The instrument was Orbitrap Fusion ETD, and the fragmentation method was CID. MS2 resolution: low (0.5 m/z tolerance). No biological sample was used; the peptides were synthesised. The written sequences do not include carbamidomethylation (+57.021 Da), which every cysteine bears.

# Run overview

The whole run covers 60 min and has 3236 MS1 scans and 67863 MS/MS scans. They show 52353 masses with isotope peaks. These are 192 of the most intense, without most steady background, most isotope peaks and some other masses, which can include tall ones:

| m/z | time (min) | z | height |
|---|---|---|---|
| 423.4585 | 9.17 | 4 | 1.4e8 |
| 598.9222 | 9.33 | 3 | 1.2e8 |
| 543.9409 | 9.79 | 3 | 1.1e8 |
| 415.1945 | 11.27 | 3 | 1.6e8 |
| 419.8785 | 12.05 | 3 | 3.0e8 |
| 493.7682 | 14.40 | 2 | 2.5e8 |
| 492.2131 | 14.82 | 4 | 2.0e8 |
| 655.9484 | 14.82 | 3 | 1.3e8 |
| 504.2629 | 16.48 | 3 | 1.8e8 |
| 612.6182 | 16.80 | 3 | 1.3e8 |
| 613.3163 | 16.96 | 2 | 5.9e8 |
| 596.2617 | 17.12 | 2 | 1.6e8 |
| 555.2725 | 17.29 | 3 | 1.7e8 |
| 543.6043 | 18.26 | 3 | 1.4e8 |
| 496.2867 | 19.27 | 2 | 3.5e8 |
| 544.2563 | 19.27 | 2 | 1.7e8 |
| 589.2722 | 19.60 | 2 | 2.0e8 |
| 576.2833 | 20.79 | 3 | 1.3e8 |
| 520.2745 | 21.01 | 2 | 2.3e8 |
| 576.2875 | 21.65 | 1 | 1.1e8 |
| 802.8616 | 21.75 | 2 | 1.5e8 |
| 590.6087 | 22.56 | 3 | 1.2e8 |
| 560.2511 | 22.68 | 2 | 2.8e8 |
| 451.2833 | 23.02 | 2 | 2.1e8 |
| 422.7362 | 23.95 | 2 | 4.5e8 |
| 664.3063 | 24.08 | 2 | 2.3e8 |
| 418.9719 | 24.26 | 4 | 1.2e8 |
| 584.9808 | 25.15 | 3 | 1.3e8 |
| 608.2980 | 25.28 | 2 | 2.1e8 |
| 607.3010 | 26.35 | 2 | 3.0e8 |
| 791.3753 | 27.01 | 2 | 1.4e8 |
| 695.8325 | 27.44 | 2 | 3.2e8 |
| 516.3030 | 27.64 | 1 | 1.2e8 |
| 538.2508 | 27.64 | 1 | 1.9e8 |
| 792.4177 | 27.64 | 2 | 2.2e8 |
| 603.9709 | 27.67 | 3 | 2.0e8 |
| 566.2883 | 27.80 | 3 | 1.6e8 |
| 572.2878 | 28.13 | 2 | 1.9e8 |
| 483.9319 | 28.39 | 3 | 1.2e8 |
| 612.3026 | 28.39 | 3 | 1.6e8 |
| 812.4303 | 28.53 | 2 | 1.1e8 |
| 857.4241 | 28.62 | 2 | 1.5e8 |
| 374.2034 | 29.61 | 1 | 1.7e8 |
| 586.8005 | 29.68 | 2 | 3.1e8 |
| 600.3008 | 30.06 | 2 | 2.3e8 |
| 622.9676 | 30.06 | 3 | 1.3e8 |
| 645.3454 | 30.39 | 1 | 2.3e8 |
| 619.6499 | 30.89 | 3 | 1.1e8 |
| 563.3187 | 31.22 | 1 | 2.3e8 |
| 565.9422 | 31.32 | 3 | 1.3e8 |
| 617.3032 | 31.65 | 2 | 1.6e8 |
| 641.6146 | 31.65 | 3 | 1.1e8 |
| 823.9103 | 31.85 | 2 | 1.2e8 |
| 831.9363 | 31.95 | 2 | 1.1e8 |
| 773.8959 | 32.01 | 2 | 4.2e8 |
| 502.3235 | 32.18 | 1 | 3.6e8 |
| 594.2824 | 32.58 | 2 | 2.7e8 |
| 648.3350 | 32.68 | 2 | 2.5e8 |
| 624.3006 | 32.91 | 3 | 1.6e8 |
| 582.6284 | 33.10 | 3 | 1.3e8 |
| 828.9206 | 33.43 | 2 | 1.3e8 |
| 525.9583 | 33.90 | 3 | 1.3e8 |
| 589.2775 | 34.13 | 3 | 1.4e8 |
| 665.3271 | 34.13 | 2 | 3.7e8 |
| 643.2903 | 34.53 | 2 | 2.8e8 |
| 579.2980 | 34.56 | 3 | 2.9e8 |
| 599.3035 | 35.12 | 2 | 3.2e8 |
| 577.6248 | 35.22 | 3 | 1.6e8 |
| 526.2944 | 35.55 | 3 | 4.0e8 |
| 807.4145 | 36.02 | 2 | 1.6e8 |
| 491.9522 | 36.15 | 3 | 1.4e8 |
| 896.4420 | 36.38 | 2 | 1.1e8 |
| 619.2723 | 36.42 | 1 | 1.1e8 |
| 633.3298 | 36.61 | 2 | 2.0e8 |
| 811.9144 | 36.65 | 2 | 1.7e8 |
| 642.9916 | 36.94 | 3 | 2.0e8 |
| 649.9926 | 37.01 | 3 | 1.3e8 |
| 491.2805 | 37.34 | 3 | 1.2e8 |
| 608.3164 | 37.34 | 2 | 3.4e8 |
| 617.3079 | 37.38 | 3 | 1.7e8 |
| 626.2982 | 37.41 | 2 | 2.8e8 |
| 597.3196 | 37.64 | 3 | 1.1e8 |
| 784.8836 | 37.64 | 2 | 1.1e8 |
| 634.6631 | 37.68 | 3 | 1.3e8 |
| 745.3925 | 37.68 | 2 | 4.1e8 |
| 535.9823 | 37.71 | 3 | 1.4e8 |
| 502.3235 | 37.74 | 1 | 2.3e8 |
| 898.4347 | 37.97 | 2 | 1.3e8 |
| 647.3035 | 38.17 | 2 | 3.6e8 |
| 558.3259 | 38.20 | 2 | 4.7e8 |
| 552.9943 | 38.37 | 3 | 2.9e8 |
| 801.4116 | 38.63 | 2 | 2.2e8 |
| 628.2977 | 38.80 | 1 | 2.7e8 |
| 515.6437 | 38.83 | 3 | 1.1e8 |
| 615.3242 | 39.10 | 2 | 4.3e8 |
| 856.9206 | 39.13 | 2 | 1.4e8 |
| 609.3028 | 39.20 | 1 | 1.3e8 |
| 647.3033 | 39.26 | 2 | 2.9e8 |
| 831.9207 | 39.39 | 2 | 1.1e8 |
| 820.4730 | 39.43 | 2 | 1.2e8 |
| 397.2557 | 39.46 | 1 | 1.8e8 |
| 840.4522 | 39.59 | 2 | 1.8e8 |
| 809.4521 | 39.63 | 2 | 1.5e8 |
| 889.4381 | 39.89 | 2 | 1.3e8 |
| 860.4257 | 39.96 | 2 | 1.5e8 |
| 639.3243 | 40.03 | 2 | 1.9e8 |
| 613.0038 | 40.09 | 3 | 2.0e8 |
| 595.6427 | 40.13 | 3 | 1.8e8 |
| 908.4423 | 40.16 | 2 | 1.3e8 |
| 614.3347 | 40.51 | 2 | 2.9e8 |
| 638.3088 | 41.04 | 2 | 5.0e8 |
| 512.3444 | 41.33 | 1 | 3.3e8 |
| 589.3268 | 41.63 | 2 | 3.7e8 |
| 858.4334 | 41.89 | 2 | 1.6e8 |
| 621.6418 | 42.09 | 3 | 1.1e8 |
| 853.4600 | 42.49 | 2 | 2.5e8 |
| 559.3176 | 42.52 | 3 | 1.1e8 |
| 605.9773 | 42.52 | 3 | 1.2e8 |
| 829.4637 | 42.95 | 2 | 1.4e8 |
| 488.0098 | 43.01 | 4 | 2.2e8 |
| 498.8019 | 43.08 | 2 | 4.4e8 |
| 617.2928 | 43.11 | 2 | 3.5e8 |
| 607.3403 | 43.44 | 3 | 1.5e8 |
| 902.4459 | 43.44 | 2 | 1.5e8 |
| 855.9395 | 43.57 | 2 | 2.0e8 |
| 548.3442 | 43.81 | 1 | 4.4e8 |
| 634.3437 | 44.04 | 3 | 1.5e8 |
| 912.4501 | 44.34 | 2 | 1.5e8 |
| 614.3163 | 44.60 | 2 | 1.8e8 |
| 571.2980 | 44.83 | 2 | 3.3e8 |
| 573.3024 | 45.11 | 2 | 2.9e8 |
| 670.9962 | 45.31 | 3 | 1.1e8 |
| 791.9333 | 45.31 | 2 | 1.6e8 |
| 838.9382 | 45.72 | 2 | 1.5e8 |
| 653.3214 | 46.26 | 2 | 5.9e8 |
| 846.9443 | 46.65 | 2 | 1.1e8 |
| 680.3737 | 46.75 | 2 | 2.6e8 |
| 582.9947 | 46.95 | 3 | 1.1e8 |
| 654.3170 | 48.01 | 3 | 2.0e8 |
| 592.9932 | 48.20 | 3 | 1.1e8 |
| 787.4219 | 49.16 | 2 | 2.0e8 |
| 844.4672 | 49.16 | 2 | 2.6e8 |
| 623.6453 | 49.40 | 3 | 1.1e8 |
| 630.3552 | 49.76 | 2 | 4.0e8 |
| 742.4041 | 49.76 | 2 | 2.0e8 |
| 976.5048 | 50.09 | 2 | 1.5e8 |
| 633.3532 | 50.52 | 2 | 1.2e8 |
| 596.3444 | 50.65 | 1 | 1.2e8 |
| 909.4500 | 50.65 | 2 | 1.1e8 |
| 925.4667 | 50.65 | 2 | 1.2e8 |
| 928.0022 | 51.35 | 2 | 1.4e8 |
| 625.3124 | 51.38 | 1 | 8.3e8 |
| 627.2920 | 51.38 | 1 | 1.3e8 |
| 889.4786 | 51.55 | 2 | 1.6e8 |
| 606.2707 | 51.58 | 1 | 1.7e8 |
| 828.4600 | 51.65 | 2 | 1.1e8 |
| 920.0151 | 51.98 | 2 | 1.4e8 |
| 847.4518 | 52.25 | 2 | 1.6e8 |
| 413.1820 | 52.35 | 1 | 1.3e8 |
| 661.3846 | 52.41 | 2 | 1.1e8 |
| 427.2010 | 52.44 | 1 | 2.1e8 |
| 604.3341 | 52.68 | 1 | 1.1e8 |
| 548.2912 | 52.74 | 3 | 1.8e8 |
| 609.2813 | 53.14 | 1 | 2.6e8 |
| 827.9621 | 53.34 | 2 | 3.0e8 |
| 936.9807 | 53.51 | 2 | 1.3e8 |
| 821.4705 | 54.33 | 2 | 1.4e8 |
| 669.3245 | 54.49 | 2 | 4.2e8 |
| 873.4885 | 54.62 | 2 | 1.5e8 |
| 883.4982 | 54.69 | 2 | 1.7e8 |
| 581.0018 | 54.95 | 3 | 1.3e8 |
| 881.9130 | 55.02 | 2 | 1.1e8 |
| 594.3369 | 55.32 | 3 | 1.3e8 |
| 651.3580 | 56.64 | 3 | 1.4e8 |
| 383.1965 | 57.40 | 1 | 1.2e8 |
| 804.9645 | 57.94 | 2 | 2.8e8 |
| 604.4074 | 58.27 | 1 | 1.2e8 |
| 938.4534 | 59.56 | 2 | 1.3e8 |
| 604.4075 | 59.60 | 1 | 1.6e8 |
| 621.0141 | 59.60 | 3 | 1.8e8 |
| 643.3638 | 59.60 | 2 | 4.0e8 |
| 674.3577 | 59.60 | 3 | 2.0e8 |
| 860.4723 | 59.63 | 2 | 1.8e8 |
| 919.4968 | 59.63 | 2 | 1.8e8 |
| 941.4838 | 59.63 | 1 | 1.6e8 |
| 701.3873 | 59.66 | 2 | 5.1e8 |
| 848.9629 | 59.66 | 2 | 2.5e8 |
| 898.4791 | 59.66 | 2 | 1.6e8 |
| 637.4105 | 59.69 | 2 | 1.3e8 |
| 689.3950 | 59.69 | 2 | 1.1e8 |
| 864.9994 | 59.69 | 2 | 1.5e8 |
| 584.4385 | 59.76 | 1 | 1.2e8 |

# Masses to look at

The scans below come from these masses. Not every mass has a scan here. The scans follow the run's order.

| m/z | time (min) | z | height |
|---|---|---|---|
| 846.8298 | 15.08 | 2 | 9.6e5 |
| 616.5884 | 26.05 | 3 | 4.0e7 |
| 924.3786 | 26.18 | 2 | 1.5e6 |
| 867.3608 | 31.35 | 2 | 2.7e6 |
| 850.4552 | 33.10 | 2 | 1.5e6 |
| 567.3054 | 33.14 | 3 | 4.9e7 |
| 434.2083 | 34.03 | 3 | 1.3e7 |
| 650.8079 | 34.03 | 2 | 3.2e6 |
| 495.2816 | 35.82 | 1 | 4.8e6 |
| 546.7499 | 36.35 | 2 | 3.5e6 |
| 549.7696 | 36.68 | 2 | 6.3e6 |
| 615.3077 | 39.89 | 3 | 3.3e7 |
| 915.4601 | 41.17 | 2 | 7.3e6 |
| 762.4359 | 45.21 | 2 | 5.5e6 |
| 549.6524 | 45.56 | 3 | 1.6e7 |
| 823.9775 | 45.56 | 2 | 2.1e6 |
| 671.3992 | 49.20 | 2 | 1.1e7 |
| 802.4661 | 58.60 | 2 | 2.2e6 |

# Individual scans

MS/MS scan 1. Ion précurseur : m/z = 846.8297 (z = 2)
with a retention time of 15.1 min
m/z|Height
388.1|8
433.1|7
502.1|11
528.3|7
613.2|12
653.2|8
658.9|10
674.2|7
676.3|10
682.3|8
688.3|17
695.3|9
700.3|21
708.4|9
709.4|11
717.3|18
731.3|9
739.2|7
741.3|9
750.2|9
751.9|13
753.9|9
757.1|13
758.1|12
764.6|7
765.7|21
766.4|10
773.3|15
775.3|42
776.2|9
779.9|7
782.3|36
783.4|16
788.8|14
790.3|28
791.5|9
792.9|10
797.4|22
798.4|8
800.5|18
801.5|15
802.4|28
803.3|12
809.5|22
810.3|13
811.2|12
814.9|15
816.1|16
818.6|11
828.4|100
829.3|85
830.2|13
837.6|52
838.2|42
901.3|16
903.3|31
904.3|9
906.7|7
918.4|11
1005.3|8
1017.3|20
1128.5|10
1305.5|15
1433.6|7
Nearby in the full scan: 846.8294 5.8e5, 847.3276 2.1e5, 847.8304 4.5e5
Explained peaks: p-H2O^2+ at 837.6, y7 at 775.3, y9 at 903.3, b6 at 790.3, y14^2+ at 797.4, b14^2+ at 809.5, y10 at 1017.3, y13^2+ at 717.3, y6 at 688.3, b8-NH3 at 901.3, y12 at 1305.5, b6-NH3 at 773.3, b12^2+ at 709.4, b8 at 918.4, b5 at 676.3, y7 M+1 at 776.2, y9 M+1 at 904.3, b3 at 388.1, b9 at 1005.3, y12^2+ at 653.2, y13 at 1433.6, y5 at 528.3
Sequences that fit:
1. VCQCQNGASCDHISG - 0.99

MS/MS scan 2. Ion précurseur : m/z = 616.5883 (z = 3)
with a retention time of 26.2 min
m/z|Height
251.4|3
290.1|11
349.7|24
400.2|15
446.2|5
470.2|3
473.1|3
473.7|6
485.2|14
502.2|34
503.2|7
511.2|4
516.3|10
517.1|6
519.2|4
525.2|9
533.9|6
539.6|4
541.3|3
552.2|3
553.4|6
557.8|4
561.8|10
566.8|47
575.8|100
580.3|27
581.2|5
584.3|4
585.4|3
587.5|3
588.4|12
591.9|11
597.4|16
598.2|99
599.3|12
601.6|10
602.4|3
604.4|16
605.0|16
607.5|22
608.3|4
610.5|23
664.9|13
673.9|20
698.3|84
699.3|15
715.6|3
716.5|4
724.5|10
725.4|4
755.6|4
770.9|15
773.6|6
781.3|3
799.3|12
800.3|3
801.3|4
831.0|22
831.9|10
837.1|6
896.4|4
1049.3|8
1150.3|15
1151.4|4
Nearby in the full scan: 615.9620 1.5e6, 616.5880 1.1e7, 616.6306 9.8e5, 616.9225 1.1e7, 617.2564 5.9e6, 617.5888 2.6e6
Explained peaks: b10^2+ at 575.8, y6 at 698.3, b10-H2O^2+ at 566.8, y4 at 502.2, y6^2+ at 349.7, p-H2O^3+ at 610.5, b12^2+ at 673.9, b10 at 1150.3, y6 M+1 at 699.3, y7^2+ at 400.2, b14-H2O^2+ at 770.9, y4-NH3 at 485.2, b12-H2O^2+ at 664.9, y7 at 799.3, y2 at 290.1, b9-H2O^2+ at 516.3, b9^2+ at 525.2, b9 at 1049.3, y4 M+1 at 503.2, y8^2+ at 473.7, b10 M+1 at 1151.4, b7 at 801.3, y7-H2O at 781.3
Sequences that fit:
1. DDSHCGETFTPVPDDR - 0.99

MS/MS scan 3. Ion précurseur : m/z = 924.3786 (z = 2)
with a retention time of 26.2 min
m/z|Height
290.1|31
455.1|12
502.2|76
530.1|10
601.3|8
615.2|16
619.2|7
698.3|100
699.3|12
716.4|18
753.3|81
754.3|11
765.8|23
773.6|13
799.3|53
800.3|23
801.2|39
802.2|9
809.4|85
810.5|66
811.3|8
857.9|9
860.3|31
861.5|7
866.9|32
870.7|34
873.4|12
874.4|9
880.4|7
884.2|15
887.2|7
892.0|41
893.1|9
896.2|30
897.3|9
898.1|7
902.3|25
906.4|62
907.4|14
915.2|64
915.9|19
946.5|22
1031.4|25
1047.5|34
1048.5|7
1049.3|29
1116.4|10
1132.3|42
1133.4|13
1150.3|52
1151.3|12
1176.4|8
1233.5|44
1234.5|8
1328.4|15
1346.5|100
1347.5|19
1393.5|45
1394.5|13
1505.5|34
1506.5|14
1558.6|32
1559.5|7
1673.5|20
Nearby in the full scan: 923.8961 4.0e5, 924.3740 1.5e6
The same neutral mass as scan 2, in a different charge state and at about the same time. Recurring here: scan 2's b7, b9, b10, y2, y4, y6 and y7.
Explained peaks: b12 at 1346.5, y6 at 698.3, y14^2+ at 809.4, y4 at 502.2, p-H2O^2+ at 915.2, y7 at 799.3, b10 at 1150.3, y12 at 1393.5, y11 at 1233.5, b10-H2O at 1132.3, b7 at 801.2, y9 at 1047.5, b14 at 1558.6, y15^2+ at 866.9, y2 at 290.1, b9 at 1049.3, b9-H2O at 1031.4, b8 at 902.3, y13^2+ at 765.8, y7 M+1 at 800.3, y8 at 946.5, b15 at 1673.5, b12 M+1 at 1347.5, b5 at 615.2, b8-H2O at 884.2, b12-H2O at 1328.4, y12 M+1 at 1394.5, b10-H2O M+1 at 1133.4, b10 M+1 at 1151.3, b4 at 455.1, y6 M+1 at 699.3, b7 M+1 at 802.2, y15-H2O^2+ at 857.9, y10 at 1176.4, y11 M+1 at 1234.5, y5 at 601.3, y9 M+1 at 1048.5, b14 M+1 at 1559.5
Sequences that fit:
1. DDSHCGETFTPVPDDR - 0.99

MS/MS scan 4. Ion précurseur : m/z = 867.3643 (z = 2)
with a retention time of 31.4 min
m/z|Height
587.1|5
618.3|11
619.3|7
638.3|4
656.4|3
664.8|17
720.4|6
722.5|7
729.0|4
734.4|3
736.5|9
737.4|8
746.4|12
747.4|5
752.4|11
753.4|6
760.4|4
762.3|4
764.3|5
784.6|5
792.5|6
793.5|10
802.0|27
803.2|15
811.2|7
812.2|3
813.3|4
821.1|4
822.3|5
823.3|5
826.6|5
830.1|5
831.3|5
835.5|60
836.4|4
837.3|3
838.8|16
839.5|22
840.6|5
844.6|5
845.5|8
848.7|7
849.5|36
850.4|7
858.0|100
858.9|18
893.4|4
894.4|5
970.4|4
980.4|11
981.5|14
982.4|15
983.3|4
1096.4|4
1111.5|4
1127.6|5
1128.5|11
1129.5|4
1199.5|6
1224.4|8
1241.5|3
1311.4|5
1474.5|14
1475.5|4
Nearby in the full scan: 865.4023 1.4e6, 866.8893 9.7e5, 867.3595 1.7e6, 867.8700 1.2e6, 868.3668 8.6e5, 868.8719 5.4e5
Explained peaks: p-H2O^2+ at 858.0, b7 at 835.5, b13^2+ at 802.0, b8 at 982.4, b12 at 1474.5, b6-H2O at 746.4, y6 at 752.4, b5-H2O at 618.3, b10 at 1224.4, y6 M+1 at 753.4, b6 at 764.3, b11 at 1311.4, b9 at 1096.4, b7 M+1 at 836.4, b12 M+1 at 1475.5, y5 at 638.3, b8 M+1 at 983.3, y8 at 970.4, y6-H2O at 734.4
Sequences that fit:
1. CEECGKAFNQSYQL - 0.99

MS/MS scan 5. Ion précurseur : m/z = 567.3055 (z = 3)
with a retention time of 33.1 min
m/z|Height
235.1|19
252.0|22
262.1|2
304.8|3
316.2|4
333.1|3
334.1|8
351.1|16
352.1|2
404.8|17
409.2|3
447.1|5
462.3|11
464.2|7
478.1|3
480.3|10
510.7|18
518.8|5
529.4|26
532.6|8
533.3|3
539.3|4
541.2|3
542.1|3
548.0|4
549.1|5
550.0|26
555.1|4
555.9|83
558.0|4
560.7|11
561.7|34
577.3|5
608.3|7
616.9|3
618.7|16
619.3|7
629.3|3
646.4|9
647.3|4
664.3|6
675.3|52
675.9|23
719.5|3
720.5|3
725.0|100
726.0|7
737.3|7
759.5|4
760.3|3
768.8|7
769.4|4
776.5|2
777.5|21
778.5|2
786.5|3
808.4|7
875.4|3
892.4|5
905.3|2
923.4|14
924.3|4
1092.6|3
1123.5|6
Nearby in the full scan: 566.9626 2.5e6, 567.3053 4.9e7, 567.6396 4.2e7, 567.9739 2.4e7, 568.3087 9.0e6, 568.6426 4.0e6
Explained peaks: y13^2+ at 725.0, y12^2+ at 675.3, y14^3+ at 529.4, b2 at 252.0, b7 or b14^2+ at 777.5, b2-NH3 at 235.1, y7^2+ at 404.8, y11^2+ at 618.7, b3 at 351.1, y8 at 923.4, y8^2+ at 462.3, y4 at 480.3, b12^2+ or b6-H2O at 646.4, b3-NH3 at 334.1, b4 at 464.2, y7 at 808.4, y6 at 737.3, y5 at 608.3, b6 at 664.3, y10 at 1123.5, b8 at 892.4, b5 at 577.3, b7-H2O at 759.5, y8 M+1 at 924.3, b10 at 1092.6, y3 at 409.2, b8-NH3 at 875.4, y2 at 262.1, b3 M+1 at 352.1
Sequences that fit:
1. NHVIISIDAEKAFDK - 0.99

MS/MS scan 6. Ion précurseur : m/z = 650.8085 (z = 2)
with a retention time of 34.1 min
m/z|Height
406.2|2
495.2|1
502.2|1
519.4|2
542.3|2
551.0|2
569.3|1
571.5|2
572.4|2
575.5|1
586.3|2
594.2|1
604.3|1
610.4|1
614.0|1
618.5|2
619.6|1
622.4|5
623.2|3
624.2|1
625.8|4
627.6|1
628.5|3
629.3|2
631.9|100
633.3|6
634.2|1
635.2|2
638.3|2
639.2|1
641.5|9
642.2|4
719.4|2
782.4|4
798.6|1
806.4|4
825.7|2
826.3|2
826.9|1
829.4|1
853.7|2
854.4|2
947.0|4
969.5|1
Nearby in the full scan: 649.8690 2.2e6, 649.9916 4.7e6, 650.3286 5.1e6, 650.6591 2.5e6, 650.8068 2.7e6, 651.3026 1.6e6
Explained peaks: p-H2O^2+ at 641.5, y10^2+ at 622.4, y7 at 806.4, b7 at 782.4
Sequences that fit:
1. GCNYSSLLHIH - 0.90

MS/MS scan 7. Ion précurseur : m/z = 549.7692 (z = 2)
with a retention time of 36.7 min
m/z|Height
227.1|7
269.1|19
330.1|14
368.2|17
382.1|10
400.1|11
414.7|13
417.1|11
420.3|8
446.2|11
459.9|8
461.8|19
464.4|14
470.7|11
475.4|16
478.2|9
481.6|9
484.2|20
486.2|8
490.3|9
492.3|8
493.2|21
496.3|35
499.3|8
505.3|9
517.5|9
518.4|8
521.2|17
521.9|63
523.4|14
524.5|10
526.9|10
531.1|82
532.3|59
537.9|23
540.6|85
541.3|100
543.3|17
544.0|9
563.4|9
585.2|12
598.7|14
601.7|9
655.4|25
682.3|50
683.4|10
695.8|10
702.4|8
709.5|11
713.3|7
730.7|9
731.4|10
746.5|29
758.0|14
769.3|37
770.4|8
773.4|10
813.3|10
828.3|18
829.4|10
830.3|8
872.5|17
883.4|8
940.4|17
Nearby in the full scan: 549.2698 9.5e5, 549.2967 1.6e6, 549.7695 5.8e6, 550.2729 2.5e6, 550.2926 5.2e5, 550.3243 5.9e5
Explained peaks: p-H2O^2+ at 540.6, y5 at 682.3, y6 at 769.3, y4 at 496.3, y2 at 269.1, y3 at 368.2, y8 at 940.4, b4 at 330.1, b6-H2O at 585.2, b5 at 417.1, y8^2+ at 470.7, b5-NH3 at 400.1, b8-NH3 at 813.3, y5 M+1 at 683.4, b7 at 731.4, y4-H2O at 478.2, y7 at 883.4, y6 M+1 at 770.4, y9^2+ at 499.3, b7-H2O at 713.3
Sequences that fit:
1. TGGNSWQVHL - 0.99

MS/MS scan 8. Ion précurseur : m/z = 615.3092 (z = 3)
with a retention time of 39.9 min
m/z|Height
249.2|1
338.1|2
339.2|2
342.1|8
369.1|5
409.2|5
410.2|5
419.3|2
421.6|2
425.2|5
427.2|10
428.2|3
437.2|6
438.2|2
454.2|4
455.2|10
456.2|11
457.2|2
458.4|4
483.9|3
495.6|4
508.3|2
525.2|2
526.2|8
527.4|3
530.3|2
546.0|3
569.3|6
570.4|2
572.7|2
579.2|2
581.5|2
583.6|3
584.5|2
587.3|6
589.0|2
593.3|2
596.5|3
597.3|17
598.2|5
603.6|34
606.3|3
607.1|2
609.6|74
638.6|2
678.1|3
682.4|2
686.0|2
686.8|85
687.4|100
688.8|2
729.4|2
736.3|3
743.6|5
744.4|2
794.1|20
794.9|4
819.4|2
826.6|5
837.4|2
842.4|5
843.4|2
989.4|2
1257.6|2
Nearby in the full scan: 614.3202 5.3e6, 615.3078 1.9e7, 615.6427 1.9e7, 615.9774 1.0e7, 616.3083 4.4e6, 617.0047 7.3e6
Explained peaks: y12^2+ at 686.8, p-H2O^3+ at 609.6, y14^2+ at 794.1, y4 at 456.2, b4-NH3 at 455.2, y3 at 369.1, y13^2+ at 743.6, y7 at 842.4, b4-H2O at 454.2, b7-H2O at 736.3, y7 M+1 at 843.4, b8-H2O at 837.4, y6 at 682.4, y4 M+1 at 457.2, y10^2+ at 581.5, y8 at 989.4
Sequences that fit:
1. QETLPNATFCLISGHR - 0.99

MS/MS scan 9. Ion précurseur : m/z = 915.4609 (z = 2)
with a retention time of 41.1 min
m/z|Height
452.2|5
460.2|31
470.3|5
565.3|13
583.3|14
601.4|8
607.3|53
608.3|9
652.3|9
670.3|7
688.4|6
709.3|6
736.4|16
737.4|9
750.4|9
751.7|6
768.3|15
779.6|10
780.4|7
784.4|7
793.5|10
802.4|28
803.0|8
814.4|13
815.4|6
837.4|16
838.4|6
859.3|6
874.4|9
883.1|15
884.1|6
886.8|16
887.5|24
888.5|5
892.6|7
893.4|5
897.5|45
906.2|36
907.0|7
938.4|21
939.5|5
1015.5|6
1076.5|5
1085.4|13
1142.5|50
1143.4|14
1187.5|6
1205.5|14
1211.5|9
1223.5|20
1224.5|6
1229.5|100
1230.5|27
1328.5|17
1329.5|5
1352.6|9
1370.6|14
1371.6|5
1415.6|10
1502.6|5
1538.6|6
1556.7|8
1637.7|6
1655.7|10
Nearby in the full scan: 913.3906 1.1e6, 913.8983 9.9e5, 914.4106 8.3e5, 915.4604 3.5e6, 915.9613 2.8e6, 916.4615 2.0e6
Explained peaks: y10 at 1229.5, y4 at 607.3, y9 at 1142.5, p-H2O^2+ at 906.2, y3 at 460.2, y14^2+ at 802.4, y10 M+1 at 1230.5, y7 at 938.4, b12 at 1223.5, y11 at 1328.5, y5 at 736.4, y6 at 837.4, b12-H2O at 1205.5, y9 M+1 at 1143.4, b13 at 1370.6, b6-H2O at 583.3, y8 at 1085.4, y12 at 1415.6, y14-H2O^2+ at 793.5, b15 at 1655.7, b13-H2O at 1352.6, y4 M+1 at 608.3, b9-H2O at 874.4, y5 M+1 at 737.4, y10-H2O at 1211.5, b6 at 601.4, b14 at 1556.7, b9 at 892.6, b7-H2O at 670.3, b15-H2O at 1637.7, y13^2+ at 751.7, y6 M+1 at 838.4, b12 M+1 at 1224.5, b7 at 688.4, b14-H2O at 1538.6, y7 M+1 at 939.5, b11-H2O at 1076.5, b13 M+1 at 1371.6, y11 M+1 at 1329.5, y13 at 1502.6
Sequences that fit:
1. IITSSVSGM(+15.99)TTEFWVR - 0.99

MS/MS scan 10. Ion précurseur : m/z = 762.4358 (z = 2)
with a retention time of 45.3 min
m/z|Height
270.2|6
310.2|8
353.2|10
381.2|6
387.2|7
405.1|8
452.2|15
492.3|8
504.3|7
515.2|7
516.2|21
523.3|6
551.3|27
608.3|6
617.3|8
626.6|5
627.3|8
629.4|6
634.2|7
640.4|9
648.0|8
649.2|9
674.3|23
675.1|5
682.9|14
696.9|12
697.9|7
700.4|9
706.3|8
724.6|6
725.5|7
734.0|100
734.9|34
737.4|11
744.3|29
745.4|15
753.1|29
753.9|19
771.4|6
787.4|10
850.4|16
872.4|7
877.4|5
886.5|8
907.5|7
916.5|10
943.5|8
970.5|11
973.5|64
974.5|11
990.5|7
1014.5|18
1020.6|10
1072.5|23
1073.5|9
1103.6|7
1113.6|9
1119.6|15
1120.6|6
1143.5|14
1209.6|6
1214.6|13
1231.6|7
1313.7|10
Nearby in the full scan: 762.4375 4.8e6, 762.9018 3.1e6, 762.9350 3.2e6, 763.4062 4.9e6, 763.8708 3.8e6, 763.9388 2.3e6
Explained peaks: y9 at 973.5, b6 at 551.3, y10 at 1072.5, y6 at 674.3, b9 at 850.4, b5 at 452.2, b12 at 1119.6, y11 at 1143.5, y12 at 1214.6, b8 at 737.4, y9 M+1 at 974.5, a4 at 353.2, y7 at 787.4, y13 at 1313.7, y8 at 916.5, b11 at 1020.6, y10 M+1 at 1073.5, y3 at 405.1, y5 at 617.3, b3 at 310.2, y4 at 504.3, b10 at 907.5, b13-NH3 at 1231.6, y3-H2O at 387.2, a6 at 523.3, b7 at 608.3, b4 at 381.2, b12 M+1 at 1120.6, y6 M+1 at 675.1
Sequences that fit:
1. PLVAAVGEIGLVEEK - 0.99

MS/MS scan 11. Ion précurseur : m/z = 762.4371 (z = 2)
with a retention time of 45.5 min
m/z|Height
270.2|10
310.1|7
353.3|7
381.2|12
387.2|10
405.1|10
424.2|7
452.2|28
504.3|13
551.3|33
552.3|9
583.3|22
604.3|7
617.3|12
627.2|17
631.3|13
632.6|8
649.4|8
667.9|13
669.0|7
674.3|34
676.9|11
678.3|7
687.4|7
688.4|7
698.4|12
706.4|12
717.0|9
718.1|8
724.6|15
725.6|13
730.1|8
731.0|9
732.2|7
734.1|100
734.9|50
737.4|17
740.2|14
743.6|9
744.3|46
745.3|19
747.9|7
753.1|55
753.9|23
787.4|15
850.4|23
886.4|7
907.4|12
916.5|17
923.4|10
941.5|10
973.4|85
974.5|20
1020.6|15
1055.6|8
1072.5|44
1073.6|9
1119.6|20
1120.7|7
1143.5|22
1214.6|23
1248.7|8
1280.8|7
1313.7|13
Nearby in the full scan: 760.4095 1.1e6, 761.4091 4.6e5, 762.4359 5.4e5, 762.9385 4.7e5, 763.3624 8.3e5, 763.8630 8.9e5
The same precursor as scan 10 and at about the same time. Shared peaks include scan 10's y6, y7, y8, y9, y10, y11, y12 and y13.
Explained peaks: y9 at 973.4, p-H2O^2+ at 753.1, y10 at 1072.5, y6 at 674.3, b6 at 551.3, b5 at 452.2, y12 at 1214.6, b9 at 850.4, y11 at 1143.5, b12 at 1119.6, y9 M+1 at 974.5, y8 at 916.5, b8 at 737.4, y7 at 787.4, b11 at 1020.6, y13 at 1313.7, y4 at 504.3, b4 at 381.2, y5 at 617.3, b10 at 907.4, y3 at 405.1, y3-H2O at 387.2, y10 M+1 at 1073.6, b6 M+1 at 552.3, b13 at 1248.7, a4 at 353.3, b3 at 310.1, b12 M+1 at 1120.7, a5 at 424.2
Sequences that fit:
1. PLVAAVGEIGLVEEK - 0.99

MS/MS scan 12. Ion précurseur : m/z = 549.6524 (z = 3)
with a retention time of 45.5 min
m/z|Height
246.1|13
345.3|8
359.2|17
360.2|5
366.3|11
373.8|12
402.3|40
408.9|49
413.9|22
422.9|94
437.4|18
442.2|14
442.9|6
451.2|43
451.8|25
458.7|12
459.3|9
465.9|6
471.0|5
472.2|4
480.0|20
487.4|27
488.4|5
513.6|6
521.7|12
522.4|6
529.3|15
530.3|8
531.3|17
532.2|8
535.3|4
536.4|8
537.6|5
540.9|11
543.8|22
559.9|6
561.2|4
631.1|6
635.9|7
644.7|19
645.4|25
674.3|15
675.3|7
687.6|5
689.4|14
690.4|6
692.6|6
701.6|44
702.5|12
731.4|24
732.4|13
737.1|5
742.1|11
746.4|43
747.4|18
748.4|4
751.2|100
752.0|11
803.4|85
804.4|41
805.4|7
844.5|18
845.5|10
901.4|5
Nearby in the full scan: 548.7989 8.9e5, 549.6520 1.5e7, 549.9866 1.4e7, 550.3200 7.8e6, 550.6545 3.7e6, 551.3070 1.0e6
Explained peaks: b15^2+ at 751.2, b8^2+ at 422.9, y8 at 803.4, b14^2+ at 701.6, b9^2+ at 451.2, y7 at 746.4, y8 M+1 at 804.4, y8^2+ at 402.3, y10^2+ at 487.4, b7 at 731.4, b8-H2O^2+ at 413.9, b10^2+ at 480.0, b13^2+ at 644.7, b8 at 844.5, y7 M+1 at 747.4, y3 at 359.2, y5 at 529.3, b6 at 674.3, y6 at 689.4, b9-H2O^2+ at 442.2, y2 at 246.1, b7 M+1 at 732.4, y7^2+ at 373.8, y9^2+ at 458.7, b7^2+ at 366.3, b8 M+1 at 845.5, y6^2+ at 345.3, b13-H2O^2+ at 635.9, b6 M+1 at 675.3, y6 M+1 at 690.4, b11^2+ at 559.9, b9 at 901.4, y3 M+1 at 360.2
Sequences that fit:
1. SRLGFLGLGGCGLIVK - 0.99

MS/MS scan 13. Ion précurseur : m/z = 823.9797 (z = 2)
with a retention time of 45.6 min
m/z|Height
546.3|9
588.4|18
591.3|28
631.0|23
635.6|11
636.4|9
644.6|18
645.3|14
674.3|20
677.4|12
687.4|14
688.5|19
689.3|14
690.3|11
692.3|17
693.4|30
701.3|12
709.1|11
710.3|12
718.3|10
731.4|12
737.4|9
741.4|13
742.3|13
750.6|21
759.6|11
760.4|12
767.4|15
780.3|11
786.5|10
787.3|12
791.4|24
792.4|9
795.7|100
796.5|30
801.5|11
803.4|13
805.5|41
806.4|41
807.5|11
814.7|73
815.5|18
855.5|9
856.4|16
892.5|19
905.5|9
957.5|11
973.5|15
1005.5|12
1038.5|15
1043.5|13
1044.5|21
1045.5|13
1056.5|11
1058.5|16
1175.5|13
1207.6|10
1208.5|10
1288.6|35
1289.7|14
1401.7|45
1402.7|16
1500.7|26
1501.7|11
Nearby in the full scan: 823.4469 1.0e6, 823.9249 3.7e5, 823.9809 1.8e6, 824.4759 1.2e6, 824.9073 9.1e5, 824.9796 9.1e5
Same neutral mass as scan 12, in a different charge state and at about the same time. Shared peaks include that scan's b6, b7 and y8.
Explained peaks: p-H2O^2+ at 814.7, b14 at 1401.7, b13 at 1288.6, b15 at 1500.7, b6 at 674.3, b14 M+1 at 1402.7, y10 at 973.5, b13 M+1 at 1289.7, b12 at 1175.5, y8 at 803.4, b7 at 731.4, b15 M+1 at 1501.7
Sequences that fit:
1. SRLGFLGLGGCGLIVK - 0.90

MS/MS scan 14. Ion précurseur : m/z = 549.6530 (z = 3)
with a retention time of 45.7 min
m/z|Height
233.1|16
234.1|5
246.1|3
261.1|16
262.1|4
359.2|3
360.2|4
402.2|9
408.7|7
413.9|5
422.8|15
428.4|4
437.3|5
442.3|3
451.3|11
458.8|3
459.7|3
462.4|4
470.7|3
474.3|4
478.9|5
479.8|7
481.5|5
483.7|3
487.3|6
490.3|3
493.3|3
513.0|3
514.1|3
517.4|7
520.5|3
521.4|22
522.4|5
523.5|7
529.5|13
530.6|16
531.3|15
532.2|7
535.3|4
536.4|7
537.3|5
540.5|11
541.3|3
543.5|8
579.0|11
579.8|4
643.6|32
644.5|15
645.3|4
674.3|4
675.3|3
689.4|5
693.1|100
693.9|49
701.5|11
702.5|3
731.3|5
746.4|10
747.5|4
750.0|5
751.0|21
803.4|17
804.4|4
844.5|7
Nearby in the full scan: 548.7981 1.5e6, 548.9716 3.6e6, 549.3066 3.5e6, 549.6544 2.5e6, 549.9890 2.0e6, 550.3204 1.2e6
The same precursor as scan 12 and at about the same time. The peaks in common include that scan's y3, y5, y6, y7, y8, y8^2+, y9^2+ and y10^2+.
Explained peaks: b15^2+ at 751.0, y8 at 803.4, b8^2+ at 422.8, y5 at 529.5, b14^2+ at 701.5, b9^2+ at 451.3, y7 at 746.4, y8^2+ at 402.2, b8 at 844.5, y10^2+ at 487.3, b7 at 731.3, y6 at 689.4, b6 at 674.3, y7 M+1 at 747.5, y8 M+1 at 804.4, y9^2+ at 458.8, y3 at 359.2, y2 at 246.1
Sequences that fit:
1. SRLGFLGLGGCGLIVK - 0.99

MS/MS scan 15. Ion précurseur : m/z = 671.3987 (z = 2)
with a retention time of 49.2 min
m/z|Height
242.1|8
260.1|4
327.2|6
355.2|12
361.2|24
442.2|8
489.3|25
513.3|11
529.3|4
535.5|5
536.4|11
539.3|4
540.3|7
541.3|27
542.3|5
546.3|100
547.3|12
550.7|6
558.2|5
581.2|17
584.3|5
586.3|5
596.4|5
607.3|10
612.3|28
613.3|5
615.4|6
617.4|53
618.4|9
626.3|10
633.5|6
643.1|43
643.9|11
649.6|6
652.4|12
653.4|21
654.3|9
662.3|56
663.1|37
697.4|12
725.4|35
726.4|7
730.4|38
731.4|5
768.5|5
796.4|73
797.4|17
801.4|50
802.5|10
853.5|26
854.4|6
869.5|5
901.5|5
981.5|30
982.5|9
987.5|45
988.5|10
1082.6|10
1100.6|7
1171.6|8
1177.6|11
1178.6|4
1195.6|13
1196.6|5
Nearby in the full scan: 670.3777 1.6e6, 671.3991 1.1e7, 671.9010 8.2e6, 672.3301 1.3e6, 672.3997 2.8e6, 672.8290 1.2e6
Explained peaks: y5 at 546.3, b8 at 796.4, p-H2O^2+ at 662.3, y6 at 617.4, y8 at 801.4, y9 at 987.5, y7 at 730.4, b7 at 725.4, b10 at 981.5, b6 at 612.3, b5 at 541.3, b9 at 853.5, y4 at 489.3, y3 at 361.2, b8 M+1 at 797.4, b12 at 1195.6, a7 at 697.4, y5 M+1 at 547.3, b4 at 355.2, b12-H2O at 1177.6, a5 at 513.3, y8 M+1 at 802.5, y9 M+1 at 988.5, b11 at 1082.6, y6 M+1 at 618.4, b10 M+1 at 982.5, b3 at 242.1, y11 at 1171.6, y10 at 1100.6, b7 M+1 at 726.4, a4 at 327.2, y10^2+ at 550.7, b9 M+1 at 854.4, y11^2+ at 586.3, b6 M+1 at 613.3, y7 M+1 at 731.4, a6 at 584.3, a8 at 768.5, b12 M+1 at 1196.6, b5 M+1 at 542.3, y2 at 260.1, y5-NH3 at 529.3
Sequences that fit:
1. AVALWALAGQTLK - 0.99

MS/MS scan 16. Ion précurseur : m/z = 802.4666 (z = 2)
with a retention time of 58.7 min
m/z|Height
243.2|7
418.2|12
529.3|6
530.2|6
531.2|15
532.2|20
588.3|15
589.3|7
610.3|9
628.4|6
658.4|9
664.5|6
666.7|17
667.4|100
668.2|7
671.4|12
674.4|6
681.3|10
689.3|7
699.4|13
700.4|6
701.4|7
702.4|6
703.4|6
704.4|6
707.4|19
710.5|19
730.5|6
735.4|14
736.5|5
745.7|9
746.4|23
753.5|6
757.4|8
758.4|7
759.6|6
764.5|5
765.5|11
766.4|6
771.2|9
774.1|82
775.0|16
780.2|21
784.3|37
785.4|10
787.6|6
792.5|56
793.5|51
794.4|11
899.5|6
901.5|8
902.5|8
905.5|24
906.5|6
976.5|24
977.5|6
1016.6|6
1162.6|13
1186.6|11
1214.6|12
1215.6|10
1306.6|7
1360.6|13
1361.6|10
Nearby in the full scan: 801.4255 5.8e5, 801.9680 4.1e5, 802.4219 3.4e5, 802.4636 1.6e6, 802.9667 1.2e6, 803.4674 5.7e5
Explained peaks: y8 at 792.5, y10 at 976.5, y9 at 905.5, y15^2+ at 746.4, y14^2+ at 710.5, y5 at 531.2, y6 at 588.3, y7 at 735.4, b7 at 699.4, y11 at 1162.6, y4 at 418.2, a7 at 671.4, b12 at 1186.6, b7-H2O at 681.3, b6-H2O at 610.3, y14-H2O^2+ at 701.4, y13 at 1306.6, y6 M+1 at 589.3, b6 at 628.4, y9 M+1 at 906.5, b10 at 1016.6, y10 M+1 at 977.5, b7 M+1 at 700.4, y7 M+1 at 736.5
Sequences that fit:
1. LALGSWAIGFGISLAK - 0.99

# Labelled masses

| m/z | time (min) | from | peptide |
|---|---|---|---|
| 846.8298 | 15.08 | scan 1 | VCQCQNGASCDHISG |
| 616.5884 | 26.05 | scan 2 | DDSHCGETFTPVPDDR |
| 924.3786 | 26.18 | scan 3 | DDSHCGETFTPVPDDR |
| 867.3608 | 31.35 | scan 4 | CEECGKAFNQSYQL |
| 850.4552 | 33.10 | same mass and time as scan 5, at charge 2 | NHVIISIDAEKAFDK |
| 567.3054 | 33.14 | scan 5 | NHVIISIDAEKAFDK |
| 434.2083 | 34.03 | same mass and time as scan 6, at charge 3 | GCNYSSLLHIH |
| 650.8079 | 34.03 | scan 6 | GCNYSSLLHIH |
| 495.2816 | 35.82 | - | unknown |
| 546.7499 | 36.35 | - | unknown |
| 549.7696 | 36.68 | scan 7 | TGGNSWQVHL |
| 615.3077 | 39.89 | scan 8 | QETLPNATFCLISGHR |
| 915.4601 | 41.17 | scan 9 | IITSSVSGM(+15.99)TTEFWVR |
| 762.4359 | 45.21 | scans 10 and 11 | PLVAAVGEIGLVEEK |
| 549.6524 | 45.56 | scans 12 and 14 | SRLGFLGLGGCGLIVK |
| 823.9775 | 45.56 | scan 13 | SRLGFLGLGGCGLIVK |
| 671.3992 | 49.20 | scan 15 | AVALWALAGQTLK |
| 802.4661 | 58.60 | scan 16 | LALGSWAIGFGISLAK |